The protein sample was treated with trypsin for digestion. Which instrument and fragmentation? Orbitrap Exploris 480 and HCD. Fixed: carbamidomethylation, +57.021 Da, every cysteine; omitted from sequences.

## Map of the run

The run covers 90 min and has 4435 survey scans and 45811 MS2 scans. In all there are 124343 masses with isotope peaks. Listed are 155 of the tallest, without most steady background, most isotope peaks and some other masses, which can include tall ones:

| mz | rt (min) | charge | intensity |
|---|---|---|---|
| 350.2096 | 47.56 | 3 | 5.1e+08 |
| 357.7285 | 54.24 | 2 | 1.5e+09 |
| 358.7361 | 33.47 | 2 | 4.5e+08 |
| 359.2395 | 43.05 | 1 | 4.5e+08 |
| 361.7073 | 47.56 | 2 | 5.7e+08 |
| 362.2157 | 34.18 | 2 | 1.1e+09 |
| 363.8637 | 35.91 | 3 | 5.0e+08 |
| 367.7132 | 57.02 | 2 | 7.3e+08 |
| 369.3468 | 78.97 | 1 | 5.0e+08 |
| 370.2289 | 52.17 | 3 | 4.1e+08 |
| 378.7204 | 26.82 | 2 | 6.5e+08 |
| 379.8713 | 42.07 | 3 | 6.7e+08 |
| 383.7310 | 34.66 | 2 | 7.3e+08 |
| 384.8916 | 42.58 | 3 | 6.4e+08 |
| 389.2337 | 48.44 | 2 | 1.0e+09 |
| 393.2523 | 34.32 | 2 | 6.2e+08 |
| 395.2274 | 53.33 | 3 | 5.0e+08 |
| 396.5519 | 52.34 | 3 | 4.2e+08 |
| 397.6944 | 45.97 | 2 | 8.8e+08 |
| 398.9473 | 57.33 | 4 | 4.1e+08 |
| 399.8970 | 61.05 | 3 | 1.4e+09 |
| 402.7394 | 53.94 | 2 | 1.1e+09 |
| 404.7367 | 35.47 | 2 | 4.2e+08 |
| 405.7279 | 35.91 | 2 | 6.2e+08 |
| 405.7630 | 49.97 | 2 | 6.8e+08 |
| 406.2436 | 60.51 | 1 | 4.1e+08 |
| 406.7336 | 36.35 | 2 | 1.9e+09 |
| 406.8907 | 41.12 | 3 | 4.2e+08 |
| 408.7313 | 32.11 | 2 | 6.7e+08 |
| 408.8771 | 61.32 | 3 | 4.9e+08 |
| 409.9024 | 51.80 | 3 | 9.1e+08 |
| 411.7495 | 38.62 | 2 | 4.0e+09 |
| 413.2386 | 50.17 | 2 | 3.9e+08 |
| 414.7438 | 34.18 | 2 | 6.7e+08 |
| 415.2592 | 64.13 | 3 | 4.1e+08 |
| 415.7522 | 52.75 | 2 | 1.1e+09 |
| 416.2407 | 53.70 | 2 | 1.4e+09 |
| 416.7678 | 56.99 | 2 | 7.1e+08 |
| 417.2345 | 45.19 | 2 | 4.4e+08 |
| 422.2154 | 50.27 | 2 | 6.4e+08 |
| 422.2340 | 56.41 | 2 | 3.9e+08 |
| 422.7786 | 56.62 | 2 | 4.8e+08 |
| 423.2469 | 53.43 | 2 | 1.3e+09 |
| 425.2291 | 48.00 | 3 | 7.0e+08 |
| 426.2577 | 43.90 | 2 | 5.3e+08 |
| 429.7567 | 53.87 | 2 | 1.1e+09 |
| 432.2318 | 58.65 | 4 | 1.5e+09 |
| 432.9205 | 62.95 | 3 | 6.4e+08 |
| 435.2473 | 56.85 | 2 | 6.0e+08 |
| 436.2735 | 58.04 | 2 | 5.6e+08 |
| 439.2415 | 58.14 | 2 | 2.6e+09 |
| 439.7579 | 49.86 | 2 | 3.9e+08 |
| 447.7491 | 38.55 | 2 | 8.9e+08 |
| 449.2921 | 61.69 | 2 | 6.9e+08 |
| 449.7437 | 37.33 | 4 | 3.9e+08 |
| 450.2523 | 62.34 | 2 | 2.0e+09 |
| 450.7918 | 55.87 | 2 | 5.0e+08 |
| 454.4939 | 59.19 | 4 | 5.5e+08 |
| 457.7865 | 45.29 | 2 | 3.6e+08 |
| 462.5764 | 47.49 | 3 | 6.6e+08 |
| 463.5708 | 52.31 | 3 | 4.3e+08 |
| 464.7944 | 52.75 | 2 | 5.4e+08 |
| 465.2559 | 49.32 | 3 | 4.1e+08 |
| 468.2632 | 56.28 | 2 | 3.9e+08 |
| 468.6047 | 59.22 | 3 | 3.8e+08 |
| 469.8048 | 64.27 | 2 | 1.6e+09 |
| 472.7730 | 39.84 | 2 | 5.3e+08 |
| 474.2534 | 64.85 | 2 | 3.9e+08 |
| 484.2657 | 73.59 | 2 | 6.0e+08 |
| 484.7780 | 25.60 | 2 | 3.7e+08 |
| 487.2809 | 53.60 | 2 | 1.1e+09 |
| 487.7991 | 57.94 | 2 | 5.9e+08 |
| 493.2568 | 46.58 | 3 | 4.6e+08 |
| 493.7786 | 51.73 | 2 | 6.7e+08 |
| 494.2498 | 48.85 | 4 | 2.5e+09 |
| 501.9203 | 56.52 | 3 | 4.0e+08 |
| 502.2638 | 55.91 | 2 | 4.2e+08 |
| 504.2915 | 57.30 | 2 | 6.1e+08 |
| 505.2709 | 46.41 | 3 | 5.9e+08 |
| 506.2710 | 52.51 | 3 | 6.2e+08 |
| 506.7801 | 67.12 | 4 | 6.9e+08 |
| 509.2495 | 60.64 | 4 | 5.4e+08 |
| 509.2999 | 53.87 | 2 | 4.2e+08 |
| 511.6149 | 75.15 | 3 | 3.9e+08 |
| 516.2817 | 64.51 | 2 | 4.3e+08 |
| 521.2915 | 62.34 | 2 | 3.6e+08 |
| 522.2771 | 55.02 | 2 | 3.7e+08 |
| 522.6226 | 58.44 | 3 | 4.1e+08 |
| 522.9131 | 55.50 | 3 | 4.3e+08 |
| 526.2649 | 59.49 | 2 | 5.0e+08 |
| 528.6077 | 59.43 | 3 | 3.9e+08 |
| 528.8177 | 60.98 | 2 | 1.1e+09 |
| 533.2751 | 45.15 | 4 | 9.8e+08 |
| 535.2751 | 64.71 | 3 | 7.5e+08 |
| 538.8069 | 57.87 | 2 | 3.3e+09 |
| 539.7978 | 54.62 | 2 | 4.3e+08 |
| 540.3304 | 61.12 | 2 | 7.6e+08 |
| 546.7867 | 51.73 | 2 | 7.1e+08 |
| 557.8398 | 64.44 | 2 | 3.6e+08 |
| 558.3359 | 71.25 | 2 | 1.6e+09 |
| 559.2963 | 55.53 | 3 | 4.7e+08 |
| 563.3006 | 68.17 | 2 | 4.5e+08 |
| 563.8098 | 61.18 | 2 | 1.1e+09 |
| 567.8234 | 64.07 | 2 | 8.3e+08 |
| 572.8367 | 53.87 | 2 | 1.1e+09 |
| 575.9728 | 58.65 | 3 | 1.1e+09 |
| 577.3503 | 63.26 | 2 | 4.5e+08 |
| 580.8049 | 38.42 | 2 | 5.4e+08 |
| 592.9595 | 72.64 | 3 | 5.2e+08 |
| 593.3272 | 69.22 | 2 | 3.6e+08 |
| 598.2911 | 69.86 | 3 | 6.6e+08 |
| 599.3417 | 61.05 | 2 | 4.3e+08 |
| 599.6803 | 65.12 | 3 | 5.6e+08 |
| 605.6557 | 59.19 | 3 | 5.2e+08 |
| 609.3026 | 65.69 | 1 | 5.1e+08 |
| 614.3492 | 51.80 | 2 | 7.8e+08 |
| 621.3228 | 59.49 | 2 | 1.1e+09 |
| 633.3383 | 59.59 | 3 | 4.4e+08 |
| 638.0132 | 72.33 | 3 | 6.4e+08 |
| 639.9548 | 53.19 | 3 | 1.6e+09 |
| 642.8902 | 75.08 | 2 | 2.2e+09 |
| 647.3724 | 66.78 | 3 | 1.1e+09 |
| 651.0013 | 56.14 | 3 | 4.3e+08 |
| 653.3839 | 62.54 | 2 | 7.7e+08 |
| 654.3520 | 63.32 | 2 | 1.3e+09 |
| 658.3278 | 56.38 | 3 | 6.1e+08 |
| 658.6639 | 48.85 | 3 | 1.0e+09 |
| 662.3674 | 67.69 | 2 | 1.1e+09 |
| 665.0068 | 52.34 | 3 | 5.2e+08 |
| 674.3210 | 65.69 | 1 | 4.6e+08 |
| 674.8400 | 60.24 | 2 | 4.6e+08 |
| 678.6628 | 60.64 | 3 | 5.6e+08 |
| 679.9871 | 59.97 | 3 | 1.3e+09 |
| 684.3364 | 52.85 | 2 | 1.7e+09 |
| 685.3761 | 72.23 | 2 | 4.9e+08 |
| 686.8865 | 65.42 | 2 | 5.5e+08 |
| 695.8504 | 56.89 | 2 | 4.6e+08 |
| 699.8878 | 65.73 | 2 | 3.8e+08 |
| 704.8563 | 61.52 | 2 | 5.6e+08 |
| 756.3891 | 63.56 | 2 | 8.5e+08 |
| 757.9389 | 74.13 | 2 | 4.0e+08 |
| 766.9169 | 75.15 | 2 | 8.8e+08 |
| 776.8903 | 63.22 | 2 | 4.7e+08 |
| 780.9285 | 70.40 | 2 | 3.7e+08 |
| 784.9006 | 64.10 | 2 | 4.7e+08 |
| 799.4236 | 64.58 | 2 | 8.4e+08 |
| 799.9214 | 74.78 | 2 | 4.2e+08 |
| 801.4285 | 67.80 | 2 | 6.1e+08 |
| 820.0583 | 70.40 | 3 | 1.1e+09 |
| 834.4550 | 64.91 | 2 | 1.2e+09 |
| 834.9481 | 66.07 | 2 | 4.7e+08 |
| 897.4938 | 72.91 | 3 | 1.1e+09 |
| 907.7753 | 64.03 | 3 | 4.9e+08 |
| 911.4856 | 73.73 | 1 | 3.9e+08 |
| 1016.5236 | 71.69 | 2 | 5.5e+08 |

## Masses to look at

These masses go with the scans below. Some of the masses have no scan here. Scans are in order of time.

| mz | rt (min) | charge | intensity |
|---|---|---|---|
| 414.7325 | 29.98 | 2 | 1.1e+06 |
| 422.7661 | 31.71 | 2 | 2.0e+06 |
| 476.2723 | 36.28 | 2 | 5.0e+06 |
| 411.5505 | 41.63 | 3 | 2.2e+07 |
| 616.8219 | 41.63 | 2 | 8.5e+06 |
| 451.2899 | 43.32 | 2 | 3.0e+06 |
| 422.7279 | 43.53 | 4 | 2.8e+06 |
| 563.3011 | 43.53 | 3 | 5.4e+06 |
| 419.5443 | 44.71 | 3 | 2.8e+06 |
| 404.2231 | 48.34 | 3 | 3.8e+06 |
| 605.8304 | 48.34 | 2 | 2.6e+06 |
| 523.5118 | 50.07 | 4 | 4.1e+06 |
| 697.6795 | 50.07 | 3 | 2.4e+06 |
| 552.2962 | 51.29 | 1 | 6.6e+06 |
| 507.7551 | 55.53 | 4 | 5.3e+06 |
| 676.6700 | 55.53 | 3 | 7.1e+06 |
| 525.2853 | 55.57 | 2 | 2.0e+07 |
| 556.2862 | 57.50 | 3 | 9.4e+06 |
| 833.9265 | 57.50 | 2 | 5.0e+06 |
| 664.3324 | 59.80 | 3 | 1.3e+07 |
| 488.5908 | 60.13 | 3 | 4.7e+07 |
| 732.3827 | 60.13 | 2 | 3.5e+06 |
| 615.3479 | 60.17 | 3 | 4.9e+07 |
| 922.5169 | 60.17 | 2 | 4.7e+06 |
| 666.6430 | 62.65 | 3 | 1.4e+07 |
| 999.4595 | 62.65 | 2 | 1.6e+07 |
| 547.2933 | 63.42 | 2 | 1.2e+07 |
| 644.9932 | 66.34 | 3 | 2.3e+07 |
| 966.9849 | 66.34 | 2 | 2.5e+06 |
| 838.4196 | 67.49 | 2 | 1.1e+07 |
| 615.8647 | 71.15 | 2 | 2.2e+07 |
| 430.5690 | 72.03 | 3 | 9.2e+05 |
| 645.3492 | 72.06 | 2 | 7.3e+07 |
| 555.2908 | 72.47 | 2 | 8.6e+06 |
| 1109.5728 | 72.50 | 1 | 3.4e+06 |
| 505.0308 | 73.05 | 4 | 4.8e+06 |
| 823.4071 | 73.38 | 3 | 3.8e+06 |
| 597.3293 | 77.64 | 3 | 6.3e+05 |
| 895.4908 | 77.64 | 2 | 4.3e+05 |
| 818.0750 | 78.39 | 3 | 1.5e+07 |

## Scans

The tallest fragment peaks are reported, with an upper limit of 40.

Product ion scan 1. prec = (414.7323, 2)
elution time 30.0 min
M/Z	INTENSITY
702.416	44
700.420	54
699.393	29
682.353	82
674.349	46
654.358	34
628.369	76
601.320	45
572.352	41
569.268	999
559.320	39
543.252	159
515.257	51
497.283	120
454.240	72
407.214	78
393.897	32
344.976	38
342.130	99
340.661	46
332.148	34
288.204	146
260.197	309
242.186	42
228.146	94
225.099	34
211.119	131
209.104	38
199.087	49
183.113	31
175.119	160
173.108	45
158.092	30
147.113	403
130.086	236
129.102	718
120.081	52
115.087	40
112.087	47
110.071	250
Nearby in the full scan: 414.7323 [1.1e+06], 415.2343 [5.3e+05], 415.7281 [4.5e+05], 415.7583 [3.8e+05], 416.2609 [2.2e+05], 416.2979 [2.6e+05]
Assignment: ARPEDLK
Chance of being right: 65%
Close rivals: none of these - 35%
Explained peaks:
m/z 569.268: b5
m/z 129.102: y1-H2O
m/z 147.113: y1
m/z 260.197: y2
m/z 130.086: y1-NH3
m/z 211.119: b2-NH3
m/z 342.130: internal PED
m/z 228.146: b2
m/z 682.353: b6
m/z 454.240: b4
m/z 112.087: R-NH3 immonium
m/z 601.320: y5
m/z 242.186: y2-H2O
m/z 654.358: a6

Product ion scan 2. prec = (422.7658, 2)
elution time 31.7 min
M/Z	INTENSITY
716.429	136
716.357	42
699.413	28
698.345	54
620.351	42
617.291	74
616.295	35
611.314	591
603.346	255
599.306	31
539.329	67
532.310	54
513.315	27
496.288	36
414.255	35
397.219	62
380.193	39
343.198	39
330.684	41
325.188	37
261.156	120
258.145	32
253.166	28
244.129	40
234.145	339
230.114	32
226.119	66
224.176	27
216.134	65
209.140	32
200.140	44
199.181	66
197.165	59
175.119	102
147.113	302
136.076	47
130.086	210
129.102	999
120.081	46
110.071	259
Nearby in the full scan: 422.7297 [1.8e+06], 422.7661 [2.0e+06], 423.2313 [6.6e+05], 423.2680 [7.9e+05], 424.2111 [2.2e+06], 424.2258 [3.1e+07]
Assignment: KLAGTINK
Chance of being right: 99%
Close rivals: none found
Explained peaks:
m/z 129.102: y1-H2O
m/z 147.113: y1
m/z 603.346: y6
m/z 130.086: y1-NH3
m/z 716.429: y7
m/z 261.156: y2
m/z 532.310: y5
m/z 244.129: y2-NH3
m/z 343.198: internal LAGT
m/z 414.255: precursor-NH3++
m/z 230.114: internal AGT
m/z 258.145: y5-NH3++
m/z 224.176: b2-H2O

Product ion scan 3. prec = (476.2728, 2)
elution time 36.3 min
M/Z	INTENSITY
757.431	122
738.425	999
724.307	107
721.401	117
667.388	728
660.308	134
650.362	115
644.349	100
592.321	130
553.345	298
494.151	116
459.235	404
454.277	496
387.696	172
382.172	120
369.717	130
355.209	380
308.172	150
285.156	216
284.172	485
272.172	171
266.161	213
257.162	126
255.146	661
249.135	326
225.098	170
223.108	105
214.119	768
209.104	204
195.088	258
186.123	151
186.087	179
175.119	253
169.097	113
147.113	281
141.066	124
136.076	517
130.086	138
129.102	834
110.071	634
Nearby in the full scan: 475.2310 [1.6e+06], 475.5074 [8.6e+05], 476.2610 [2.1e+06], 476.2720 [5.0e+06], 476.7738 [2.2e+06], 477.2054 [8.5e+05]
Assignment: GGVANVVAHK
Chance of being right: 99%
Close rivals: none found
Explained peaks:
m/z 738.425: y7
m/z 129.102: y1-H2O
m/z 214.119: b3
m/z 667.388: y6
m/z 110.071: H immonium
m/z 454.277: y4
m/z 284.172: y2
m/z 355.209: y3
m/z 553.345: y5
m/z 147.113: y1
m/z 285.156: b4
m/z 266.161: y2-H2O
m/z 209.104: internal AH
m/z 186.087: internal AN
m/z 186.123: a3
m/z 308.172: internal VAH
m/z 130.086: y1-NH3
m/z 369.717: y7++
m/z 257.162: a4
m/z 382.172: b5-NH3
m/z 721.401: y7-NH3
m/z 650.362: b8-H2O

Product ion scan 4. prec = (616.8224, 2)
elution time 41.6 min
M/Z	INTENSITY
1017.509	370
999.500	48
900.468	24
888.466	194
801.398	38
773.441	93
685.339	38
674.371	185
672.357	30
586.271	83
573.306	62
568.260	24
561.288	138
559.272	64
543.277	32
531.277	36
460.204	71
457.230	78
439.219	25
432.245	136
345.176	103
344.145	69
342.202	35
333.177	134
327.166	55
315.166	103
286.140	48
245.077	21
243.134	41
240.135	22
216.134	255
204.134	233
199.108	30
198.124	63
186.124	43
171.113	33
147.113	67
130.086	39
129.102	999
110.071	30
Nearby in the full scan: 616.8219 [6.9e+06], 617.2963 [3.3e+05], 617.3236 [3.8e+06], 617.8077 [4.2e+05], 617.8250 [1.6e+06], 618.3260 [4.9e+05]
Assignment: SKEDVIEVEGK
Chance of being right: 99%
Close rivals: none found
Explained peaks:
m/z 129.102: y1-H2O
m/z 1017.509: y9
m/z 216.134: b2
m/z 204.134: y2
m/z 888.466: y8
m/z 674.371: y6
m/z 561.288: y5
m/z 432.245: y4
m/z 333.177: y3
m/z 315.166: y3-H2O
m/z 345.176: b3
m/z 773.441: y7
m/z 457.230: internal EDVI
m/z 460.204: b4
m/z 344.145: internal EDV
m/z 147.113: y1
m/z 559.272: b5
m/z 198.124: b2-H2O
m/z 573.306: y10++
m/z 327.166: b3-H2O
m/z 999.500: y9-H2O
m/z 286.140: internal VEG
m/z 186.124: y2-H2O
m/z 243.134: internal IE
m/z 130.086: y1-NH3
m/z 801.398: b7
m/z 531.277: a5
m/z 342.202: internal VIE
m/z 543.277: y5-H2O
m/z 672.357: b6
m/z 199.108: b2-NH3
m/z 900.468: b8
m/z 245.077: internal ED

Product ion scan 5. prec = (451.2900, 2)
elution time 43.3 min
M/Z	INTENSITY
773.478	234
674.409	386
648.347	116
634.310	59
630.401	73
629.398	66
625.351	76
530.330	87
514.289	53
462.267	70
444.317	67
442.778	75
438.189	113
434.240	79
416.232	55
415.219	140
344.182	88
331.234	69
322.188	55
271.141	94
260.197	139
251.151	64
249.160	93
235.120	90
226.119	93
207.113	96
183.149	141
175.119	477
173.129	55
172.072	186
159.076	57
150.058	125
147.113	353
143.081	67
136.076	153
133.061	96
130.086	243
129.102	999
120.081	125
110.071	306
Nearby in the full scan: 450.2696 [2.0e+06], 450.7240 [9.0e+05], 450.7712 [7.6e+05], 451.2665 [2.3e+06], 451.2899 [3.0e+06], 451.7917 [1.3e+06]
Assignment: KVTELALK
Chance of being right: 99%
Close rivals: none found
Explained peaks:
m/z 129.102: y1-H2O
m/z 674.409: y6
m/z 147.113: y1
m/z 130.086: y1-NH3
m/z 773.478: y7
m/z 415.219: internal TELA
m/z 260.197: y2
m/z 344.182: internal TEL
m/z 625.351: b6-NH3
m/z 442.778: precursor-NH3++
m/z 331.234: y3
m/z 444.317: y4

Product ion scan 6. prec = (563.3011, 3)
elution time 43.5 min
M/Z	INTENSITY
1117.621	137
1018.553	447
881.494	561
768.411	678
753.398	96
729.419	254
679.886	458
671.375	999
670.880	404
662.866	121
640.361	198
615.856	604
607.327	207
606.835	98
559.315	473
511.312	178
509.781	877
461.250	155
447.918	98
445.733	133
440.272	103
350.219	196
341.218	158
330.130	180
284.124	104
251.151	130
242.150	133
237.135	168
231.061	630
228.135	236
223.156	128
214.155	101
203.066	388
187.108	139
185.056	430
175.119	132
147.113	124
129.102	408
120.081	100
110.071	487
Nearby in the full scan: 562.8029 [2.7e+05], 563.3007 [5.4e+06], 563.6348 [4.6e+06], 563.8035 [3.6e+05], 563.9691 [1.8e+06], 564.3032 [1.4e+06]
Assignment: DDVQLVHIQEAHRK
Chance of being right: 99%
Close rivals: none found
Explained peaks:
m/z 671.375: y11-NH3++
m/z 509.781: y8++
m/z 768.411: y6
m/z 231.061: b2
m/z 615.856: y10++
m/z 881.494: y7
m/z 110.071: H immonium
m/z 559.315: y9++
m/z 679.886: y11++
m/z 1018.553: y8
m/z 129.102: y1-H2O
m/z 670.880: y11-H2O++
m/z 203.066: a2
m/z 729.419: y12++
m/z 228.135: internal VQ
m/z 350.219: internal LVH
m/z 330.130: b3
m/z 511.312: y4
m/z 237.135: internal VH
m/z 341.218: internal VQL
m/z 1117.621: y9
m/z 242.150: internal QL
m/z 251.151: internal HI
m/z 223.156: internal HI-CO
m/z 147.113: y1
m/z 440.272: y3
m/z 214.155: internal QL-CO

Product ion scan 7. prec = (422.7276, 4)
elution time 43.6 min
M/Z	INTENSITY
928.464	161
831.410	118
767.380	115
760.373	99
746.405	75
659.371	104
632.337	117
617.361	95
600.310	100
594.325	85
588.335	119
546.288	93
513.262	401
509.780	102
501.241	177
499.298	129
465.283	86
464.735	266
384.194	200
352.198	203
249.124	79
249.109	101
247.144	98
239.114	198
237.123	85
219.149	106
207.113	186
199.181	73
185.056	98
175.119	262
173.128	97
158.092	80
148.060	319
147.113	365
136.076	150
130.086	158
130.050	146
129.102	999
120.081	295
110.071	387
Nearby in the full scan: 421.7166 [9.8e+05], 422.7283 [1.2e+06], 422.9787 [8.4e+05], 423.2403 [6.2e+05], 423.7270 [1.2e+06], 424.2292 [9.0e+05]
Assignment: DDVQLVHIQEAHRK
Chance of being right: 60%
Close rivals: none of these - 40%
Explained peaks:
m/z 129.102: y1-H2O
m/z 110.071: H immonium
m/z 147.113: y1
m/z 130.086: y1-NH3
m/z 509.780: y8++

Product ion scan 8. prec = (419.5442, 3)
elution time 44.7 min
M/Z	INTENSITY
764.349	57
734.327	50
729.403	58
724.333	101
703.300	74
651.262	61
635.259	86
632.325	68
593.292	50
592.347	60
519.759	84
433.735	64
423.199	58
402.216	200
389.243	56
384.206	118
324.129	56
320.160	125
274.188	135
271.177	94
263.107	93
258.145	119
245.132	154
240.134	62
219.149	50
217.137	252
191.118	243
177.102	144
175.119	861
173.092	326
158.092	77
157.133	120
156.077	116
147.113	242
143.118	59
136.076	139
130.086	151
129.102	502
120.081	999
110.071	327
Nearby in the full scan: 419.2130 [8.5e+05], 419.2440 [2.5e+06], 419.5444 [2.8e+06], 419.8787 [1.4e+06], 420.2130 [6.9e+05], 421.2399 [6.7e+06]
Assignment: AFGDHHFGIQK
Chance of being right: 99%
Close rivals: none found
Explained peaks:
m/z 120.081: F immonium
m/z 129.102: y1-H2O
m/z 110.071: H immonium
m/z 191.118: a2
m/z 147.113: y1
m/z 130.086: y1-NH3
m/z 258.145: y2-NH3
m/z 519.759: y9++
m/z 433.735: y7++
m/z 592.347: y5
m/z 729.403: y6
m/z 593.292: y10++

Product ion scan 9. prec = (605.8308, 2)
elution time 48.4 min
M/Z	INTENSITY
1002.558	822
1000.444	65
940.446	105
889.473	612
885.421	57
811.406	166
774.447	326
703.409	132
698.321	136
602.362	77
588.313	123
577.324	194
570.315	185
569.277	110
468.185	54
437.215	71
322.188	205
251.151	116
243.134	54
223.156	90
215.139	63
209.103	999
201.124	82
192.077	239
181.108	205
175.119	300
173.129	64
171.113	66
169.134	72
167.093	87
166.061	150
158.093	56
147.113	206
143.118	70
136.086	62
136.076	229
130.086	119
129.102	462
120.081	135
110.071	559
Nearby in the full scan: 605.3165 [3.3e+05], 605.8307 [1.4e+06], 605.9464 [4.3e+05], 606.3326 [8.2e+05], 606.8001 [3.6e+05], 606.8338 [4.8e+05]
Assignment: AHLDATTVLNR
Chance of being right: 99%
Close rivals: none found
Explained peaks:
m/z 209.103: b2
m/z 1002.558: y9
m/z 889.473: y8
m/z 110.071: H immonium
m/z 774.447: y7
m/z 175.119: y1
m/z 181.108: a2
m/z 322.188: b3
m/z 570.315: y10++
m/z 703.409: y6
m/z 251.151: internal HL
m/z 223.156: internal HL-CO
m/z 201.124: internal TV
m/z 602.362: y5
m/z 437.215: b4
m/z 173.129: internal TV-CO
m/z 158.093: y1-NH3

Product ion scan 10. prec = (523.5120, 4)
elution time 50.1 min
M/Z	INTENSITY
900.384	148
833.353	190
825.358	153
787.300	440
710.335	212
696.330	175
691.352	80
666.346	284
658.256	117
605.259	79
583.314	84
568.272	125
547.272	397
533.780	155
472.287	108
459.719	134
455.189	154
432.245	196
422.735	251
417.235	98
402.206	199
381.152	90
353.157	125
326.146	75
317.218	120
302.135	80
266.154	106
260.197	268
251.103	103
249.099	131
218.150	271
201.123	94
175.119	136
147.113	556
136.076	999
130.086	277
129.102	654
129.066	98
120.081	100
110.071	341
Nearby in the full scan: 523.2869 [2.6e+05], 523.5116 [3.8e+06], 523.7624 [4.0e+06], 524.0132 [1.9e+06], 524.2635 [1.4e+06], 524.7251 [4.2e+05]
Assignment: TSHEIQKIEVTDYDDVAK
Chance of being right: 99%
Close rivals: none found
Explained peaks:
m/z 136.076: Y immonium
m/z 129.102: y1-H2O
m/z 147.113: y1
m/z 547.272: y5
m/z 110.071: H immonium
m/z 130.086: y1-NH3
m/z 218.150: y2
m/z 710.335: y6
m/z 432.245: y4
m/z 696.330: b6
m/z 533.780: b9++
m/z 455.189: b4
m/z 825.358: y7
m/z 568.272: b5
m/z 317.218: y3
m/z 201.123: y2-NH3
m/z 583.314: b10++
m/z 691.352: b12++
m/z 326.146: b3

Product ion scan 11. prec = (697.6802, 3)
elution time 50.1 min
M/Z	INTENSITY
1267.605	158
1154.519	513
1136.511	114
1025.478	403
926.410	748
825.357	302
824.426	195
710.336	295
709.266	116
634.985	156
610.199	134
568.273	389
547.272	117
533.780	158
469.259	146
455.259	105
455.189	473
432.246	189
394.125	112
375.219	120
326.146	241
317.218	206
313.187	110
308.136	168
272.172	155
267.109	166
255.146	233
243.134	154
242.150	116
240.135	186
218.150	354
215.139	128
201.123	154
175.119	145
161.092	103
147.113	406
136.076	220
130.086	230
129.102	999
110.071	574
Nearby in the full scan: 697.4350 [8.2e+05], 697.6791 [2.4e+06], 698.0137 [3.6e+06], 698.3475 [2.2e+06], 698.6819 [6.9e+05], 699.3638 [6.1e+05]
The same neutral mass as scan 10, in a different charge state and at about the same time. Shared peaks include that scan's b9++, y1, y2, y3, y4, y5, y6 and y7.
Assignment: TSHEIQKIEVTDYDDVAK
Chance of being right: 99%
Close rivals: none found
Explained peaks:
m/z 129.102: y1-H2O
m/z 926.410: y8
m/z 110.071: H immonium
m/z 1154.519: y10
m/z 455.189: b4
m/z 147.113: y1
m/z 1025.478: y9
m/z 568.273: b5
m/z 218.150: y2
m/z 825.357: y7
m/z 710.336: y6
m/z 326.146: b3
m/z 130.086: y1-NH3
m/z 136.076: Y immonium
m/z 317.218: y3
m/z 824.426: b7
m/z 432.246: y4
m/z 308.136: b3-H2O
m/z 267.109: internal HE
m/z 1267.605: y11
m/z 533.780: b9++
m/z 634.985: y16+++
m/z 243.134: internal EI
m/z 201.123: y2-NH3
m/z 469.259: b8++
m/z 215.139: internal EI-CO
m/z 547.272: y5
m/z 242.150: internal IQ
m/z 1136.511: y10-H2O
m/z 394.125: internal DYD
m/z 161.092: a2

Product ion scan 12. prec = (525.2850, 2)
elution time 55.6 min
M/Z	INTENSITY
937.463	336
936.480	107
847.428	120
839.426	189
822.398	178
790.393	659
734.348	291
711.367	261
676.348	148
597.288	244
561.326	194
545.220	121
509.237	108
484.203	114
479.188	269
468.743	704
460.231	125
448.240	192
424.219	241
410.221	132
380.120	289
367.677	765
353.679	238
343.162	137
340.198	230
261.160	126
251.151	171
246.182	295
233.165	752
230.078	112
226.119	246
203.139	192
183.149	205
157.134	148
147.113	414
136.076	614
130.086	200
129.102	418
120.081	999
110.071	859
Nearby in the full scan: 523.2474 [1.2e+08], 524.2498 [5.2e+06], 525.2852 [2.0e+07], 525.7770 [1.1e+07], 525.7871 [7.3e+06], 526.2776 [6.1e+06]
Assignment: LPQEELHLA
Chance of being right: 99%
Close rivals: none found
Explained peaks:
m/z 110.071: H immonium
m/z 468.743: y8++
m/z 734.348: internal PQEELH
m/z 711.367: y6
m/z 597.288: b5
m/z 424.219: b7++
m/z 340.198: y3
m/z 183.149: a2
m/z 203.139: y2
m/z 839.426: y7
m/z 822.398: y7-NH3
m/z 460.231: y8-NH3++
m/z 847.428: b7
m/z 484.203: internal PQEE
m/z 509.237: internal EELH
m/z 936.480: y8

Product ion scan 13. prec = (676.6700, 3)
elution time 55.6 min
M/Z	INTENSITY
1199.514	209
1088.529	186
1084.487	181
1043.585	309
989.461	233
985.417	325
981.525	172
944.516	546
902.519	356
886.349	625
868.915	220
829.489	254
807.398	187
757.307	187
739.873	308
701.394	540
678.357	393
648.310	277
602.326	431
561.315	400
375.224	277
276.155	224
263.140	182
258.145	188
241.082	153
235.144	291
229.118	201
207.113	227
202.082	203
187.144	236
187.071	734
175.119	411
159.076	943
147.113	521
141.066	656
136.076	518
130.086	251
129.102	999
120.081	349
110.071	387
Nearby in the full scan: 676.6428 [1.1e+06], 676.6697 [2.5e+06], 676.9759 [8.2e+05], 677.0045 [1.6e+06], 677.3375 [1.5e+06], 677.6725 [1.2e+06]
Assignment: RYYGGCEVVDKVENLAR
Chance of being right: 99%
Close rivals: none found
Explained peaks:
m/z 886.349: b7
m/z 944.516: y8
m/z 701.394: y6
m/z 136.076: Y immonium
m/z 602.326: y5
m/z 175.119: y1
m/z 985.417: b8
m/z 1043.585: y9
m/z 829.489: y7
m/z 1199.514: b10
m/z 757.307: b6
m/z 1084.487: b9

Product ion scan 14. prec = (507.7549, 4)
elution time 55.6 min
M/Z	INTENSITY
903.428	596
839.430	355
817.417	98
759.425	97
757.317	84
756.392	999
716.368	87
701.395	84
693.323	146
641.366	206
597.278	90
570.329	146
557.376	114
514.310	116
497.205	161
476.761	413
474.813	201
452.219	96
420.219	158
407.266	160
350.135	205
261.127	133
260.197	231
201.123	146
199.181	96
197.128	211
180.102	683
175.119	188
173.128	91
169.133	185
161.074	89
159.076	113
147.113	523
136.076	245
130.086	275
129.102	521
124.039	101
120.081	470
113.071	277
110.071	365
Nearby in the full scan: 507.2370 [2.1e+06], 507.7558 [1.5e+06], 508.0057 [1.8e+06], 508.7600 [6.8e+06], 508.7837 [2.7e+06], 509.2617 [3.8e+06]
The same neutral mass as scan 13, in a different charge state and at about the same time. Shared peaks include scan 13's b6, y1 and y6.
Assignment: RYYGGCEVVDKVENLAR
Chance of being right: 90%
Close rivals: none found
Explained peaks:
m/z 136.076: Y immonium
m/z 175.119: y1
m/z 597.278: b5
m/z 716.368: y12++
m/z 757.317: b6
m/z 701.395: y6

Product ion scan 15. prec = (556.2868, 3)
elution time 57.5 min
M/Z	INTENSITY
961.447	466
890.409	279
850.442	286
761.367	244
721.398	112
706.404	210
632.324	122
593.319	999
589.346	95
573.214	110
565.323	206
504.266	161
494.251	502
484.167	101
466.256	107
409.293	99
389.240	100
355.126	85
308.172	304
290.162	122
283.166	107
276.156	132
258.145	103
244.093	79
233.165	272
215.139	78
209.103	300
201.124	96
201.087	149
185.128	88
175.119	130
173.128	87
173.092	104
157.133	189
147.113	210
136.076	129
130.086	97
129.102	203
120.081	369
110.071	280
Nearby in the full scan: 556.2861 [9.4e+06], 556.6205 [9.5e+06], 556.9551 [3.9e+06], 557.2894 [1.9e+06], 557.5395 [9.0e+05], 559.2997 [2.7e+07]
Assignment: HAVWVIAEEQDIEK
Chance of being right: 99%
Close rivals: none found
Explained peaks:
m/z 593.319: b5
m/z 494.251: b4
m/z 961.447: y8
m/z 308.172: b3
m/z 209.103: b2
m/z 110.071: H immonium
m/z 890.409: y7
m/z 761.367: y6
m/z 706.404: b6
m/z 147.113: y1
m/z 565.323: a5
m/z 129.102: y1-H2O
m/z 157.133: internal IA-CO
m/z 504.266: y4
m/z 201.087: internal AE
m/z 276.156: y2
m/z 632.324: y5
m/z 290.162: b3-H2O
m/z 466.256: a4
m/z 173.092: internal AE-CO
m/z 258.145: y2-H2O
m/z 389.240: y3
m/z 130.086: y1-NH3
m/z 185.128: internal IA
m/z 244.093: internal QD

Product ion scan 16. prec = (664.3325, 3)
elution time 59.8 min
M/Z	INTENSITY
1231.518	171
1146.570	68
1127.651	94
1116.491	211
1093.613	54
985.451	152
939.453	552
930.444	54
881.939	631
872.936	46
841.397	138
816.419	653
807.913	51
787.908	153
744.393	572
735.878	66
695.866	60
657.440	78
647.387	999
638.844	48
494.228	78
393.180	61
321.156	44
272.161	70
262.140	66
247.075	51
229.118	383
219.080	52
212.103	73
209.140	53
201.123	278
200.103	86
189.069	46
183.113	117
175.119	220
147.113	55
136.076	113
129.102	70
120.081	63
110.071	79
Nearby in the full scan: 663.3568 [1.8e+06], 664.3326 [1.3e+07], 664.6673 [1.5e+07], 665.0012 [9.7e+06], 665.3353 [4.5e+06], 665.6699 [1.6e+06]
Assignment: IDMGSPNINMRDPVLYR
Chance of being right: 99%
Close rivals: none found
Explained peaks:
m/z 647.387: y5
m/z 816.419: y14++
m/z 881.939: y15++
m/z 744.393: y12++
m/z 939.453: y16++
m/z 229.118: b2
m/z 201.123: a2
m/z 175.119: y1
m/z 787.908: y13++
m/z 136.076: Y immonium
m/z 212.103: internal PN
m/z 1146.570: y9-NH3
m/z 735.878: y12-NH3++
m/z 695.866: y11++
m/z 930.444: y16-H2O++
m/z 219.080: internal DM-CO
m/z 807.913: y14-NH3++
m/z 247.075: internal DM
m/z 638.844: y10++
m/z 189.069: internal MG
m/z 872.936: y15-H2O++
m/z 321.156: y2-NH3

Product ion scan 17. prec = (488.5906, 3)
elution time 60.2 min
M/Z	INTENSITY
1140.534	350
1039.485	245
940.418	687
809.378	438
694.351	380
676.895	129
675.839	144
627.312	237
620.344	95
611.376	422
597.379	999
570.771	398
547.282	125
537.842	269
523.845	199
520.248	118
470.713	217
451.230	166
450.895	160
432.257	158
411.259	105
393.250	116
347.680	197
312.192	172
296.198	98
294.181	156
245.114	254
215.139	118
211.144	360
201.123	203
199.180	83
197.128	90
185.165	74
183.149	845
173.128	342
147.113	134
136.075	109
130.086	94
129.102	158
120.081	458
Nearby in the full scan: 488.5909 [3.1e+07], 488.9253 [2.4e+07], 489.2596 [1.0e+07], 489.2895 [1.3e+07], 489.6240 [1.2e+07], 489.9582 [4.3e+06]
Assignment: IPLTVMDFDREK
Chance of being right: 99%
Close rivals: none found
Explained peaks:
m/z 183.149: a2
m/z 940.418: y7
m/z 120.081: F immonium
m/z 809.378: y6
m/z 570.771: y9++
m/z 694.351: y5
m/z 211.144: b2
m/z 1140.534: y9
m/z 173.128: internal TV-CO
m/z 1039.485: y8
m/z 627.312: y10++
m/z 470.713: y7++
m/z 201.123: internal TV
m/z 347.680: y5++
m/z 312.192: internal PLT
m/z 451.230: y11+++ isotope
m/z 450.895: y11+++
m/z 432.257: y3
m/z 129.102: y1-H2O
m/z 294.181: internal PLT-H2O
m/z 675.839: y11++
m/z 147.113: y1
m/z 547.282: y4
m/z 520.248: y8++
m/z 215.139: internal LT
m/z 411.259: internal PLTV
m/z 130.086: y1-NH3
m/z 197.128: internal LT-H2O

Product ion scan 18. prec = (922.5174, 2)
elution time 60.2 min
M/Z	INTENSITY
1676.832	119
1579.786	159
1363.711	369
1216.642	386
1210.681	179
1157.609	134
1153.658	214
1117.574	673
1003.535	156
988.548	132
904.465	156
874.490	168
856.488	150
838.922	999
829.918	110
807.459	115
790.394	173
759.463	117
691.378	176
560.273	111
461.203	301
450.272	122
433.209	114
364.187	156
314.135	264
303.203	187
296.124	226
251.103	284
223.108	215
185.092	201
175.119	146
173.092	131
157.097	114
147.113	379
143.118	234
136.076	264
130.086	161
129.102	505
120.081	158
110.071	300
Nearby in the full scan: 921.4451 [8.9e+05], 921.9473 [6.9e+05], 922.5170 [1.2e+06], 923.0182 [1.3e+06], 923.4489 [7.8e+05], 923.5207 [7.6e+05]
Assignment: TAITALREPSLGPSFGVK
Chance of being right: 90%
Close rivals: none found
Explained peaks:
m/z 129.102: y1-H2O
m/z 147.113: y1
m/z 314.135: internal EPS
m/z 296.124: internal EPS-H2O
m/z 1153.658: b11
m/z 303.203: y3
m/z 1210.681: b12
m/z 691.378: y7
m/z 130.086: y1-NH3
m/z 120.081: F immonium
m/z 856.488: b8
m/z 988.548: y10
m/z 173.092: b2
m/z 450.272: y4

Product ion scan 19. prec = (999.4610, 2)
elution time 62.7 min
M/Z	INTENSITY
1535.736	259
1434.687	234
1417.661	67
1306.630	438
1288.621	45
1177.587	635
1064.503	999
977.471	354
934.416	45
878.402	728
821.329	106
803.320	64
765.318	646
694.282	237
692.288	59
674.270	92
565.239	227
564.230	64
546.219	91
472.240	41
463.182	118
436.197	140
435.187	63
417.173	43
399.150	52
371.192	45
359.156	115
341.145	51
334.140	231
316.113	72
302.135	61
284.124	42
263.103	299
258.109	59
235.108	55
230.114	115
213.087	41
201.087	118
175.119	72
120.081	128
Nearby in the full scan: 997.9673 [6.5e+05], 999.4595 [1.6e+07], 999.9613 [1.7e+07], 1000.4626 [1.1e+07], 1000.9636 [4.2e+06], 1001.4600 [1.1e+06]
Assignment: FDAETQELSVIAEECTR
Chance of being right: 99%
Close rivals: none found
Explained peaks:
m/z 1064.503: y9
m/z 878.402: y7
m/z 765.318: y6
m/z 1177.587: y10
m/z 1306.630: y11
m/z 977.471: y8
m/z 263.103: b2
m/z 1535.736: y13
m/z 694.282: y5
m/z 1434.687: y12
m/z 334.140: b3
m/z 565.239: y4
m/z 436.197: y3
m/z 120.081: F immonium
m/z 463.182: b4
m/z 201.087: internal AE
m/z 359.156: internal ETQ
m/z 230.114: internal TQ
m/z 821.329: b7
m/z 546.219: b5-H2O
m/z 175.119: y1
m/z 316.113: internal DAE
m/z 1417.661: y12-NH3
m/z 564.230: b5
m/z 803.320: b7-H2O
m/z 435.187: a4
m/z 302.135: internal AET
m/z 258.109: internal QE
m/z 692.288: b6
m/z 235.108: a2
m/z 341.145: internal ETQ-H2O
m/z 371.192: internal QEL
m/z 934.416: b8
m/z 1288.621: y11-H2O
m/z 284.124: internal AET-H2O
m/z 472.240: internal TQEL

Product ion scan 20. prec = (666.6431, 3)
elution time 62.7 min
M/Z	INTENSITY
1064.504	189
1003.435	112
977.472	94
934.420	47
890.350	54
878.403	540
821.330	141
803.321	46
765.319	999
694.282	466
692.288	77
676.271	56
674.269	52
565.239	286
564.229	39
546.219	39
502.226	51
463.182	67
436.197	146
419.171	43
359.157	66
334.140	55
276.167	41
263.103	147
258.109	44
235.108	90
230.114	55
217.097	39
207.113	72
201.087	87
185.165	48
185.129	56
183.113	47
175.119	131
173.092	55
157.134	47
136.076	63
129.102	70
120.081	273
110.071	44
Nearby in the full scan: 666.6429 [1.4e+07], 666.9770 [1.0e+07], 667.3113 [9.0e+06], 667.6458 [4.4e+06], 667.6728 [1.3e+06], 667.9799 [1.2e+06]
Same neutral mass as scan 19, in a different charge state and at about the same time. The peaks in common include scan 19's y1, y3, y4, y5, y6, y7, y8 and y9.
Assignment: FDAETQELSVIAEECTR
Chance of being right: 99%
Close rivals: none found
Explained peaks:
m/z 765.319: y6
m/z 878.403: y7
m/z 694.282: y5
m/z 565.239: y4
m/z 120.081: F immonium
m/z 1064.504: y9
m/z 263.103: b2
m/z 436.197: y3
m/z 821.330: b7
m/z 175.119: y1
m/z 1003.435: b9-H2O
m/z 977.472: y8
m/z 235.108: a2
m/z 201.087: internal AE
m/z 692.288: b6
m/z 463.182: b4
m/z 359.157: internal ETQ
m/z 185.129: internal IA
m/z 676.271: y5-H2O
m/z 173.092: internal AE-CO
m/z 334.140: b3
m/z 230.114: internal TQ
m/z 157.134: internal IA-CO
m/z 934.420: b8
m/z 803.321: b7-H2O
m/z 258.109: internal QE
m/z 419.171: y3-NH3
m/z 276.167: y2
m/z 564.229: b5
m/z 546.219: b5-H2O

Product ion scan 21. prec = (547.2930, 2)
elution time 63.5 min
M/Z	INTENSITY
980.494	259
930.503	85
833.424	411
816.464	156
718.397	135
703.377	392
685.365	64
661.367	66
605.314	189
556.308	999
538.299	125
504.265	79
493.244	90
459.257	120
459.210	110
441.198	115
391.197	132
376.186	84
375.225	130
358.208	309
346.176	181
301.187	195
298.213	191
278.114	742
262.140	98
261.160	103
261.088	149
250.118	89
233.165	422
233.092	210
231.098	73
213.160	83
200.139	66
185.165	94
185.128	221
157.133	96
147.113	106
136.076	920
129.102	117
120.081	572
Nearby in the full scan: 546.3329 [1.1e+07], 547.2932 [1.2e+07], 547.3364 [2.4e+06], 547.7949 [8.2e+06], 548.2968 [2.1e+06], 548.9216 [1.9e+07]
Assignment: IFDITELDK
Chance of being right: 99%
Close rivals: none found
Explained peaks:
m/z 120.081: F immonium
m/z 233.165: a2
m/z 833.424: y7
m/z 980.494: y8
m/z 605.314: y5
m/z 718.397: y6
m/z 375.225: y3
m/z 129.102: y1-H2O
m/z 459.210: internal DITE
m/z 147.113: y1
m/z 261.160: b2
m/z 262.140: y2
m/z 376.186: b3
m/z 504.265: y4

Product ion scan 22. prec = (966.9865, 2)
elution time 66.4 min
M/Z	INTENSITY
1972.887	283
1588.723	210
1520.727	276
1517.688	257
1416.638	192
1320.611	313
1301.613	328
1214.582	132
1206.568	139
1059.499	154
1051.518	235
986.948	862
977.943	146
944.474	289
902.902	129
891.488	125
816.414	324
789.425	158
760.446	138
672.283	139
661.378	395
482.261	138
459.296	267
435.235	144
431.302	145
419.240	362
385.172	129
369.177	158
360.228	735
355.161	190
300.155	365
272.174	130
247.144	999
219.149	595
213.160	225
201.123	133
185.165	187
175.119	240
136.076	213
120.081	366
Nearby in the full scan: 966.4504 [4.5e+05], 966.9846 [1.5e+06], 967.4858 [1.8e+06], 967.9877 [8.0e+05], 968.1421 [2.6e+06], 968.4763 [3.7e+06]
Assignment: ADLISINFDQPHFYPR
Chance of being right: 99%
Close rivals: none found
Explained peaks:
m/z 120.081: F immonium
m/z 300.155: b3
m/z 816.414: y6
m/z 1320.611: y10
m/z 944.474: y7
m/z 1520.727: y12
m/z 175.119: y1
m/z 136.076: Y immonium
m/z 1059.499: y8
m/z 435.235: y3
m/z 1206.568: y9
m/z 482.261: b5-H2O
m/z 272.174: y2

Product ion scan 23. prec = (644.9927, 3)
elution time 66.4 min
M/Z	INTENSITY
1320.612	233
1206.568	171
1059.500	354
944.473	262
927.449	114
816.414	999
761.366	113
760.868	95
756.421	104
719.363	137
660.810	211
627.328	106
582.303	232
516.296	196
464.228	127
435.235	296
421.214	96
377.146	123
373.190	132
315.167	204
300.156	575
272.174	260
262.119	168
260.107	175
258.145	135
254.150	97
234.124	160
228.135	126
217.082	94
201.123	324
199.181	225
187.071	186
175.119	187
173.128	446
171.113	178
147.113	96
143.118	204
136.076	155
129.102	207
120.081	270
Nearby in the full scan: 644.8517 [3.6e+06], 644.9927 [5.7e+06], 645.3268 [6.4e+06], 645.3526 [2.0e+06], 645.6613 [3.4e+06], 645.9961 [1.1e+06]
The same neutral mass as scan 22, at another charge and at about the same time. The peaks in common include scan 22's y1, y2, y3, y6, y7, y8, y9 and y10.
Assignment: ADLISINFDQPHFYPR
Chance of being right: 99%
Close rivals: none found
Explained peaks:
m/z 816.414: y6
m/z 300.156: b3
m/z 173.128: internal IS-CO
m/z 1059.500: y8
m/z 201.123: internal IS
m/z 435.235: y3
m/z 120.081: F immonium
m/z 944.473: y7
m/z 272.174: y2
m/z 1320.612: y10
m/z 582.303: y4
m/z 660.810: y10++
m/z 315.167: internal SIN
m/z 175.119: y1
m/z 187.071: b2
m/z 1206.568: y9
m/z 262.119: internal NF
m/z 234.124: internal NF-CO
m/z 136.076: Y immonium
m/z 719.363: y5
m/z 464.228: y7-NH3++
m/z 228.135: internal IN
m/z 377.146: internal NFD
m/z 927.449: y7-NH3
m/z 761.366: y12++ isotope
m/z 760.868: y12++

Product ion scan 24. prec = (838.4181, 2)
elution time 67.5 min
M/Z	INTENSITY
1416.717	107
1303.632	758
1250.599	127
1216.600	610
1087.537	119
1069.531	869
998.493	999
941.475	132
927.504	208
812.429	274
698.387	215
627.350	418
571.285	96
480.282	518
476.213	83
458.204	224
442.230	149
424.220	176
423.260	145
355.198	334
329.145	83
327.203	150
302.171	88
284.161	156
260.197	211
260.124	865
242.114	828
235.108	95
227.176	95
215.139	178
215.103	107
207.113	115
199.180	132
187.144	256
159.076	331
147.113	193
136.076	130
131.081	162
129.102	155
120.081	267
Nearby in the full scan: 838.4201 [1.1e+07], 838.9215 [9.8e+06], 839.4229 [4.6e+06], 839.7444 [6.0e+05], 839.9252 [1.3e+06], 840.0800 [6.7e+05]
Assignment: SATLSFAGENAFGYLK
Chance of being right: 99%
Close rivals: none found
Explained peaks:
m/z 998.493: y9
m/z 1069.531: y10
m/z 260.124: b3
m/z 242.114: b3-H2O
m/z 1303.632: y12
m/z 1216.600: y11
m/z 480.282: y4
m/z 627.350: y5
m/z 355.198: b4-H2O
m/z 159.076: b2
m/z 812.429: y7
m/z 120.081: F immonium
m/z 187.144: internal TL-CO
m/z 698.387: y6
m/z 260.197: y2
m/z 147.113: y1
m/z 215.139: internal TL
m/z 131.081: a2
m/z 284.161: internal TLS-H2O
m/z 129.102: y1-H2O
m/z 442.230: b5-H2O
m/z 423.260: y3
m/z 941.475: y8
m/z 136.076: Y immonium
m/z 207.113: internal SF-CO
m/z 1416.717: y13
m/z 235.108: internal SF
m/z 302.171: internal TLS

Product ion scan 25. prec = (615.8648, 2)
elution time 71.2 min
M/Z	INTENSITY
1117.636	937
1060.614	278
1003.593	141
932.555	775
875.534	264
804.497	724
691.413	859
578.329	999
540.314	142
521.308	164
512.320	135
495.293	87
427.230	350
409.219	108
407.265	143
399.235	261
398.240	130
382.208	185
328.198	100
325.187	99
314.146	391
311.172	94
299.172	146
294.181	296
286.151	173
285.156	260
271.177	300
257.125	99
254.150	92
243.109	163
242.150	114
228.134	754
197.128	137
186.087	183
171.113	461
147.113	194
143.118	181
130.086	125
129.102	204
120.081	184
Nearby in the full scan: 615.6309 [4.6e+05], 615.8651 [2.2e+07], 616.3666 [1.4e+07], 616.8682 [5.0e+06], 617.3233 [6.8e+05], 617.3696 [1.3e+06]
Assignment: IGGAGALIGNLFK
Chance of being right: 99%
Close rivals: none found
Explained peaks:
m/z 578.329: y5
m/z 1117.636: y12
m/z 691.413: y6
m/z 932.555: y9
m/z 228.134: b3
m/z 804.497: y7
m/z 171.113: b2
m/z 427.230: b6
m/z 271.177: a4
m/z 294.181: y2
m/z 1060.614: y11
m/z 875.534: y8
m/z 399.235: a6
m/z 285.156: internal IGN
m/z 129.102: y1-H2O
m/z 147.113: y1
m/z 120.081: F immonium
m/z 186.087: internal GGA
m/z 143.118: a2
m/z 521.308: y4
m/z 243.109: internal GGAG
m/z 299.172: b4
m/z 407.265: y3
m/z 540.314: b7
m/z 1003.593: y10
m/z 512.320: a7
m/z 398.240: internal LIGN
m/z 130.086: y1-NH3
m/z 242.150: internal GAL
m/z 409.219: b6-H2O
m/z 257.125: internal GAGA

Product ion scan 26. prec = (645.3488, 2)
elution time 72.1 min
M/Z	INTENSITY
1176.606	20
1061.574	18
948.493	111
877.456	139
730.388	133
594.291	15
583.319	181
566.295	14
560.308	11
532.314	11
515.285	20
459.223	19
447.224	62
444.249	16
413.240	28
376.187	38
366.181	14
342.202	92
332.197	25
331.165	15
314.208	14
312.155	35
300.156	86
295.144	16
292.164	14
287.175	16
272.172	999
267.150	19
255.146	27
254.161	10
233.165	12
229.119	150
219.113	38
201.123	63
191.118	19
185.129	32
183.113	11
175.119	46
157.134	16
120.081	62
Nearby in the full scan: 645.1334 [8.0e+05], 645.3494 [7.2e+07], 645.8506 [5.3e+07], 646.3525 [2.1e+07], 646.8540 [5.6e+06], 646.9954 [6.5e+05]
Assignment: IDIAFFPVDPR
Chance of being right: 95%
Close rivals: none found
Explained peaks:
m/z 272.172: y2
m/z 583.319: y5
m/z 229.119: b2
m/z 877.456: y7
m/z 730.388: y6
m/z 948.493: y8
m/z 342.202: b3
m/z 300.156: internal DIA
m/z 201.123: a2
m/z 447.224: internal DIAF
m/z 120.081: F immonium
m/z 175.119: y1
m/z 219.113: internal AF
m/z 312.155: internal PVD
m/z 185.129: internal IA
m/z 413.240: b4
m/z 255.146: y2-NH3
m/z 332.197: internal IAF
m/z 1176.606: y10
m/z 459.223: internal FPVD
m/z 267.150: internal FF-CO
m/z 191.118: internal AF-CO
m/z 1061.574: y9
m/z 157.134: internal IA-CO
m/z 295.144: internal FF
m/z 292.164: y5++
m/z 566.295: y5-NH3
m/z 314.208: a3
m/z 366.181: internal AFF
m/z 532.314: a5
m/z 560.308: b5
m/z 254.161: y2-H2O

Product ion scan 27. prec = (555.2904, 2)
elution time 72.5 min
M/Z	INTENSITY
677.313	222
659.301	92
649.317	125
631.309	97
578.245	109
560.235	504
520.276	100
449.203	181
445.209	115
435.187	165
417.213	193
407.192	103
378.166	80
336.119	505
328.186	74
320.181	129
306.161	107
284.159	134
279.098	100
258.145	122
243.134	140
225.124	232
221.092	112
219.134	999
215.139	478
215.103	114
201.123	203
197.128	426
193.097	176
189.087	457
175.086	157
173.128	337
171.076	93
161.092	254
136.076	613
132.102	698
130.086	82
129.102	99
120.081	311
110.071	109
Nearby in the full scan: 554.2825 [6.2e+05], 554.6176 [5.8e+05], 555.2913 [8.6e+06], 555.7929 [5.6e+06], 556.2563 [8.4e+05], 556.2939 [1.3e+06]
Assignment: ELGYDVITSL
Chance of being right: 99%
Close rivals: none found
Explained peaks:
m/z 219.134: y2
m/z 132.102: y1
m/z 136.076: Y immonium
m/z 336.119: internal GYD
m/z 560.235: b5-H2O
m/z 215.139: a2
m/z 189.087: internal TS
m/z 161.092: internal TS-CO
m/z 225.124: b2-H2O
m/z 677.313: b6
m/z 201.123: y2-H2O
m/z 449.203: internal LGYD
m/z 193.097: internal GY-CO
m/z 435.187: internal GYDV
m/z 243.134: b2
m/z 320.181: y3
m/z 649.317: a6
m/z 445.209: b4-H2O
m/z 215.103: internal DV
m/z 221.092: internal GY
m/z 578.245: b5
m/z 279.098: internal YD
m/z 171.076: internal TS-H2O
m/z 659.301: b6-H2O
m/z 378.166: internal YDV
m/z 328.186: internal DVI

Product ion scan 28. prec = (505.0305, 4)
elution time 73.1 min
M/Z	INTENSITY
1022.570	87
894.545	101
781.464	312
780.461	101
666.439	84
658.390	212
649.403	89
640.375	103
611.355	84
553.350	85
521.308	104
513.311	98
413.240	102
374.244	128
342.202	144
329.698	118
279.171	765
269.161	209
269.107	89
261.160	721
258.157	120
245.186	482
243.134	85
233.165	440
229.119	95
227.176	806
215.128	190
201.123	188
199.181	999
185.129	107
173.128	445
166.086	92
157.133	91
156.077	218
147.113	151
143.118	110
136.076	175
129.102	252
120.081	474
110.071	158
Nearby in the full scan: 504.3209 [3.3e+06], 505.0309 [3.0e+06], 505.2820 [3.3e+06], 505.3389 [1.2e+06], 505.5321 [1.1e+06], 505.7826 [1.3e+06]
Assignment: SIMHATAGILEMIKGIGFK
Chance of being right: 90%
Close rivals: none found
Explained peaks:
m/z 261.160: y5++
m/z 120.081: F immonium
m/z 173.128: a2
m/z 129.102: y1-H2O
m/z 201.123: b2
m/z 110.071: H immonium
m/z 147.113: y1
m/z 521.308: y5
m/z 413.240: internal GILE
m/z 649.403: y6
m/z 1022.570: y9

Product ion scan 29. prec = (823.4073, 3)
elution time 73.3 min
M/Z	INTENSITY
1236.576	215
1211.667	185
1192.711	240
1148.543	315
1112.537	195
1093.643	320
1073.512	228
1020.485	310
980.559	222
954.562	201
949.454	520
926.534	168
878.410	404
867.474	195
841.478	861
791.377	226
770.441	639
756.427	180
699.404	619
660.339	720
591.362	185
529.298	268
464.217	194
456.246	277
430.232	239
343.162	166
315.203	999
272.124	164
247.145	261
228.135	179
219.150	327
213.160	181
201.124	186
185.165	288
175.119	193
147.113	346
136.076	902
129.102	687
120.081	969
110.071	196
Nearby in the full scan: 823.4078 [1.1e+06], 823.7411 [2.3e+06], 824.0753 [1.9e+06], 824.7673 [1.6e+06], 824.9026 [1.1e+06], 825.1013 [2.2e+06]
Assignment: GVGFNALTEAYEDM(+15.99)IAAGIVDPAK
Chance of being right: 90%
Close rivals: none found
Explained peaks:
m/z 315.203: y3
m/z 120.081: F immonium
m/z 136.076: Y immonium
m/z 841.478: y9
m/z 129.102: a2
m/z 770.441: y8
m/z 699.404: y7
m/z 147.113: y1
m/z 185.165: internal IV-CO
m/z 529.298: y5
m/z 430.232: y4
m/z 954.562: y10
m/z 201.124: y2-NH3
m/z 213.160: internal IV

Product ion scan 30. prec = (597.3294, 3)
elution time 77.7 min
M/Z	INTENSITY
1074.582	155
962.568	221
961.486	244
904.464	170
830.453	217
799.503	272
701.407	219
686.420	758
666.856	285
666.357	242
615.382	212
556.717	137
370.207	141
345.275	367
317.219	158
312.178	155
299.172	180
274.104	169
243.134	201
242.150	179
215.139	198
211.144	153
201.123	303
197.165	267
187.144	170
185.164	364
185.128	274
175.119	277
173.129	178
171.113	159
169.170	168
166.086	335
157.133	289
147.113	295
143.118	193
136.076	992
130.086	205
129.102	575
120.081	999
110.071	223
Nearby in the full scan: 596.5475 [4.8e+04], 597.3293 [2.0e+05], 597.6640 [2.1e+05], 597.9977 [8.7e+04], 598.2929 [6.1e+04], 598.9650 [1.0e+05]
Assignment: GDTLEALQYLANLAVAK
Chance of being right: 90%
Close rivals: none found
Explained peaks:
m/z 136.076: Y immonium
m/z 686.420: y7
m/z 129.102: y1-H2O
m/z 201.123: y2-NH3
m/z 147.113: y1
m/z 799.503: y8
m/z 962.568: y9
m/z 615.382: y6
m/z 130.086: y1-NH3
m/z 299.172: internal LAN
m/z 242.150: internal AVA
m/z 274.104: b3
m/z 317.219: y3
m/z 370.207: internal ANLA

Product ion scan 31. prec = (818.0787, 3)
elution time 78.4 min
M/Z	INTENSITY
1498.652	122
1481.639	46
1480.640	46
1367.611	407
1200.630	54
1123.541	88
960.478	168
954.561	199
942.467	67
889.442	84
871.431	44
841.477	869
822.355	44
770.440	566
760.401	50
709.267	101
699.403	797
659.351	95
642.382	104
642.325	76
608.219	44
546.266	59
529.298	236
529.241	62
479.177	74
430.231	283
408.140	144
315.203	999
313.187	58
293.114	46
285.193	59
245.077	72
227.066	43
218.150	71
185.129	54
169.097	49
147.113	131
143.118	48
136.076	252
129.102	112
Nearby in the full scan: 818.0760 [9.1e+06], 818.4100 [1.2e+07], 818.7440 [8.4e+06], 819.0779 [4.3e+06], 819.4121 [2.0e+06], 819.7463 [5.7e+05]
Compared with scan 29, this peptide measures about 15.99 Da lighter. Shared peaks include scan 29's y1, y3, y4, y5, y7, y8, y9 and y10.
Assignment: GVGFNALTEAYEDMIAAGIVDPAK
Chance of being right: 90%
Close rivals: none found
Explained peaks:
m/z 315.203: y3
m/z 841.477: y9
m/z 699.403: y7
m/z 770.440: y8
m/z 1367.611: b13
m/z 430.231: y4
m/z 136.076: Y immonium
m/z 529.298: y5
m/z 954.561: y10
m/z 960.478: b10
m/z 408.140: internal YED
m/z 147.113: y1
m/z 1498.652: b14
m/z 129.102: a2
m/z 642.382: y6
m/z 659.351: b7
m/z 1123.541: b11
m/z 889.442: b9
m/z 642.325: b7-NH3
m/z 479.177: internal AYED
m/z 245.077: internal ED
m/z 218.150: y2
m/z 942.467: b10-H2O
m/z 529.241: b6-NH3
m/z 546.266: b6
m/z 313.187: internal IAAG
m/z 185.129: internal AL
m/z 1200.630: y12
m/z 760.401: b8
m/z 169.097: internal PA
m/z 1481.639: b14-H2O isotope
m/z 293.114: internal YE
m/z 1480.640: b14-H2O
m/z 871.431: b9-H2O
m/z 227.066: internal ED-H2O

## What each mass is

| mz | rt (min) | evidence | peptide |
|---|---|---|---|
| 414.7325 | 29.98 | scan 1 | ARPEDLK (uncertain) |
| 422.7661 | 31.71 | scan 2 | KLAGTINK |
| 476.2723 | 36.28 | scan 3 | GGVANVVAHK |
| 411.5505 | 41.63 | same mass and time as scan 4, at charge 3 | SKEDVIEVEGK |
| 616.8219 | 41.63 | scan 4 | SKEDVIEVEGK |
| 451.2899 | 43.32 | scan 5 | KVTELALK |
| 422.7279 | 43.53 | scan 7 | DDVQLVHIQEAHRK (uncertain) |
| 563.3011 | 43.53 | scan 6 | DDVQLVHIQEAHRK |
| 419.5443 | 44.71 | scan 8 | AFGDHHFGIQK |
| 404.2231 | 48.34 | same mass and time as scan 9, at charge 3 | AHLDATTVLNR |
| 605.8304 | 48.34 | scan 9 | AHLDATTVLNR |
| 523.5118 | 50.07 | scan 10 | TSHEIQKIEVTDYDDVAK |
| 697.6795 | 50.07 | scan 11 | TSHEIQKIEVTDYDDVAK |
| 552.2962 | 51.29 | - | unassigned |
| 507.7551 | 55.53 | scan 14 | RYYGGCEVVDKVENLAR |
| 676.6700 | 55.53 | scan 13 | RYYGGCEVVDKVENLAR |
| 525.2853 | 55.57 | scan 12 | LPQEELHLA |
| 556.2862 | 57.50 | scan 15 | HAVWVIAEEQDIEK |
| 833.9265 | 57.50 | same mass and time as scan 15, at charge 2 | HAVWVIAEEQDIEK |
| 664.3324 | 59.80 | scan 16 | IDMGSPNINMRDPVLYR |
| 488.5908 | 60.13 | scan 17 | IPLTVMDFDREK |
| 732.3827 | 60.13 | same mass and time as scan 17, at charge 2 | IPLTVMDFDREK |
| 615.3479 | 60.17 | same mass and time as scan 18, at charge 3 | TAITALREPSLGPSFGVK |
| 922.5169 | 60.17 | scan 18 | TAITALREPSLGPSFGVK |
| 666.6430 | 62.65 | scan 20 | FDAETQELSVIAEECTR |
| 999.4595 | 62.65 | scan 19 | FDAETQELSVIAEECTR |
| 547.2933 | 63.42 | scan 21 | IFDITELDK |
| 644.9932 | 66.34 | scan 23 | ADLISINFDQPHFYPR |
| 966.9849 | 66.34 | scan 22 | ADLISINFDQPHFYPR |
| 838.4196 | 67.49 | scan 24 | SATLSFAGENAFGYLK |
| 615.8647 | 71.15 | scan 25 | IGGAGALIGNLFK |
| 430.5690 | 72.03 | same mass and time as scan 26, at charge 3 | IDIAFFPVDPR |
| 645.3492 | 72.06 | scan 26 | IDIAFFPVDPR |
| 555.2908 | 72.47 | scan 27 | ELGYDVITSL |
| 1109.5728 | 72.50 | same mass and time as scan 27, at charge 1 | ELGYDVITSL |
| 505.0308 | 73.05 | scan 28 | SIMHATAGILEMIKGIGFK |
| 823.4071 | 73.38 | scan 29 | GVGFNALTEAYEDM(+15.99)IAAGIVDPAK |
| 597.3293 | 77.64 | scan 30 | GDTLEALQYLANLAVAK |
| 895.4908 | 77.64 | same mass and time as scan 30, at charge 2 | GDTLEALQYLANLAVAK |
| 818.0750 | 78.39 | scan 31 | GVGFNALTEAYEDMIAAGIVDPAK |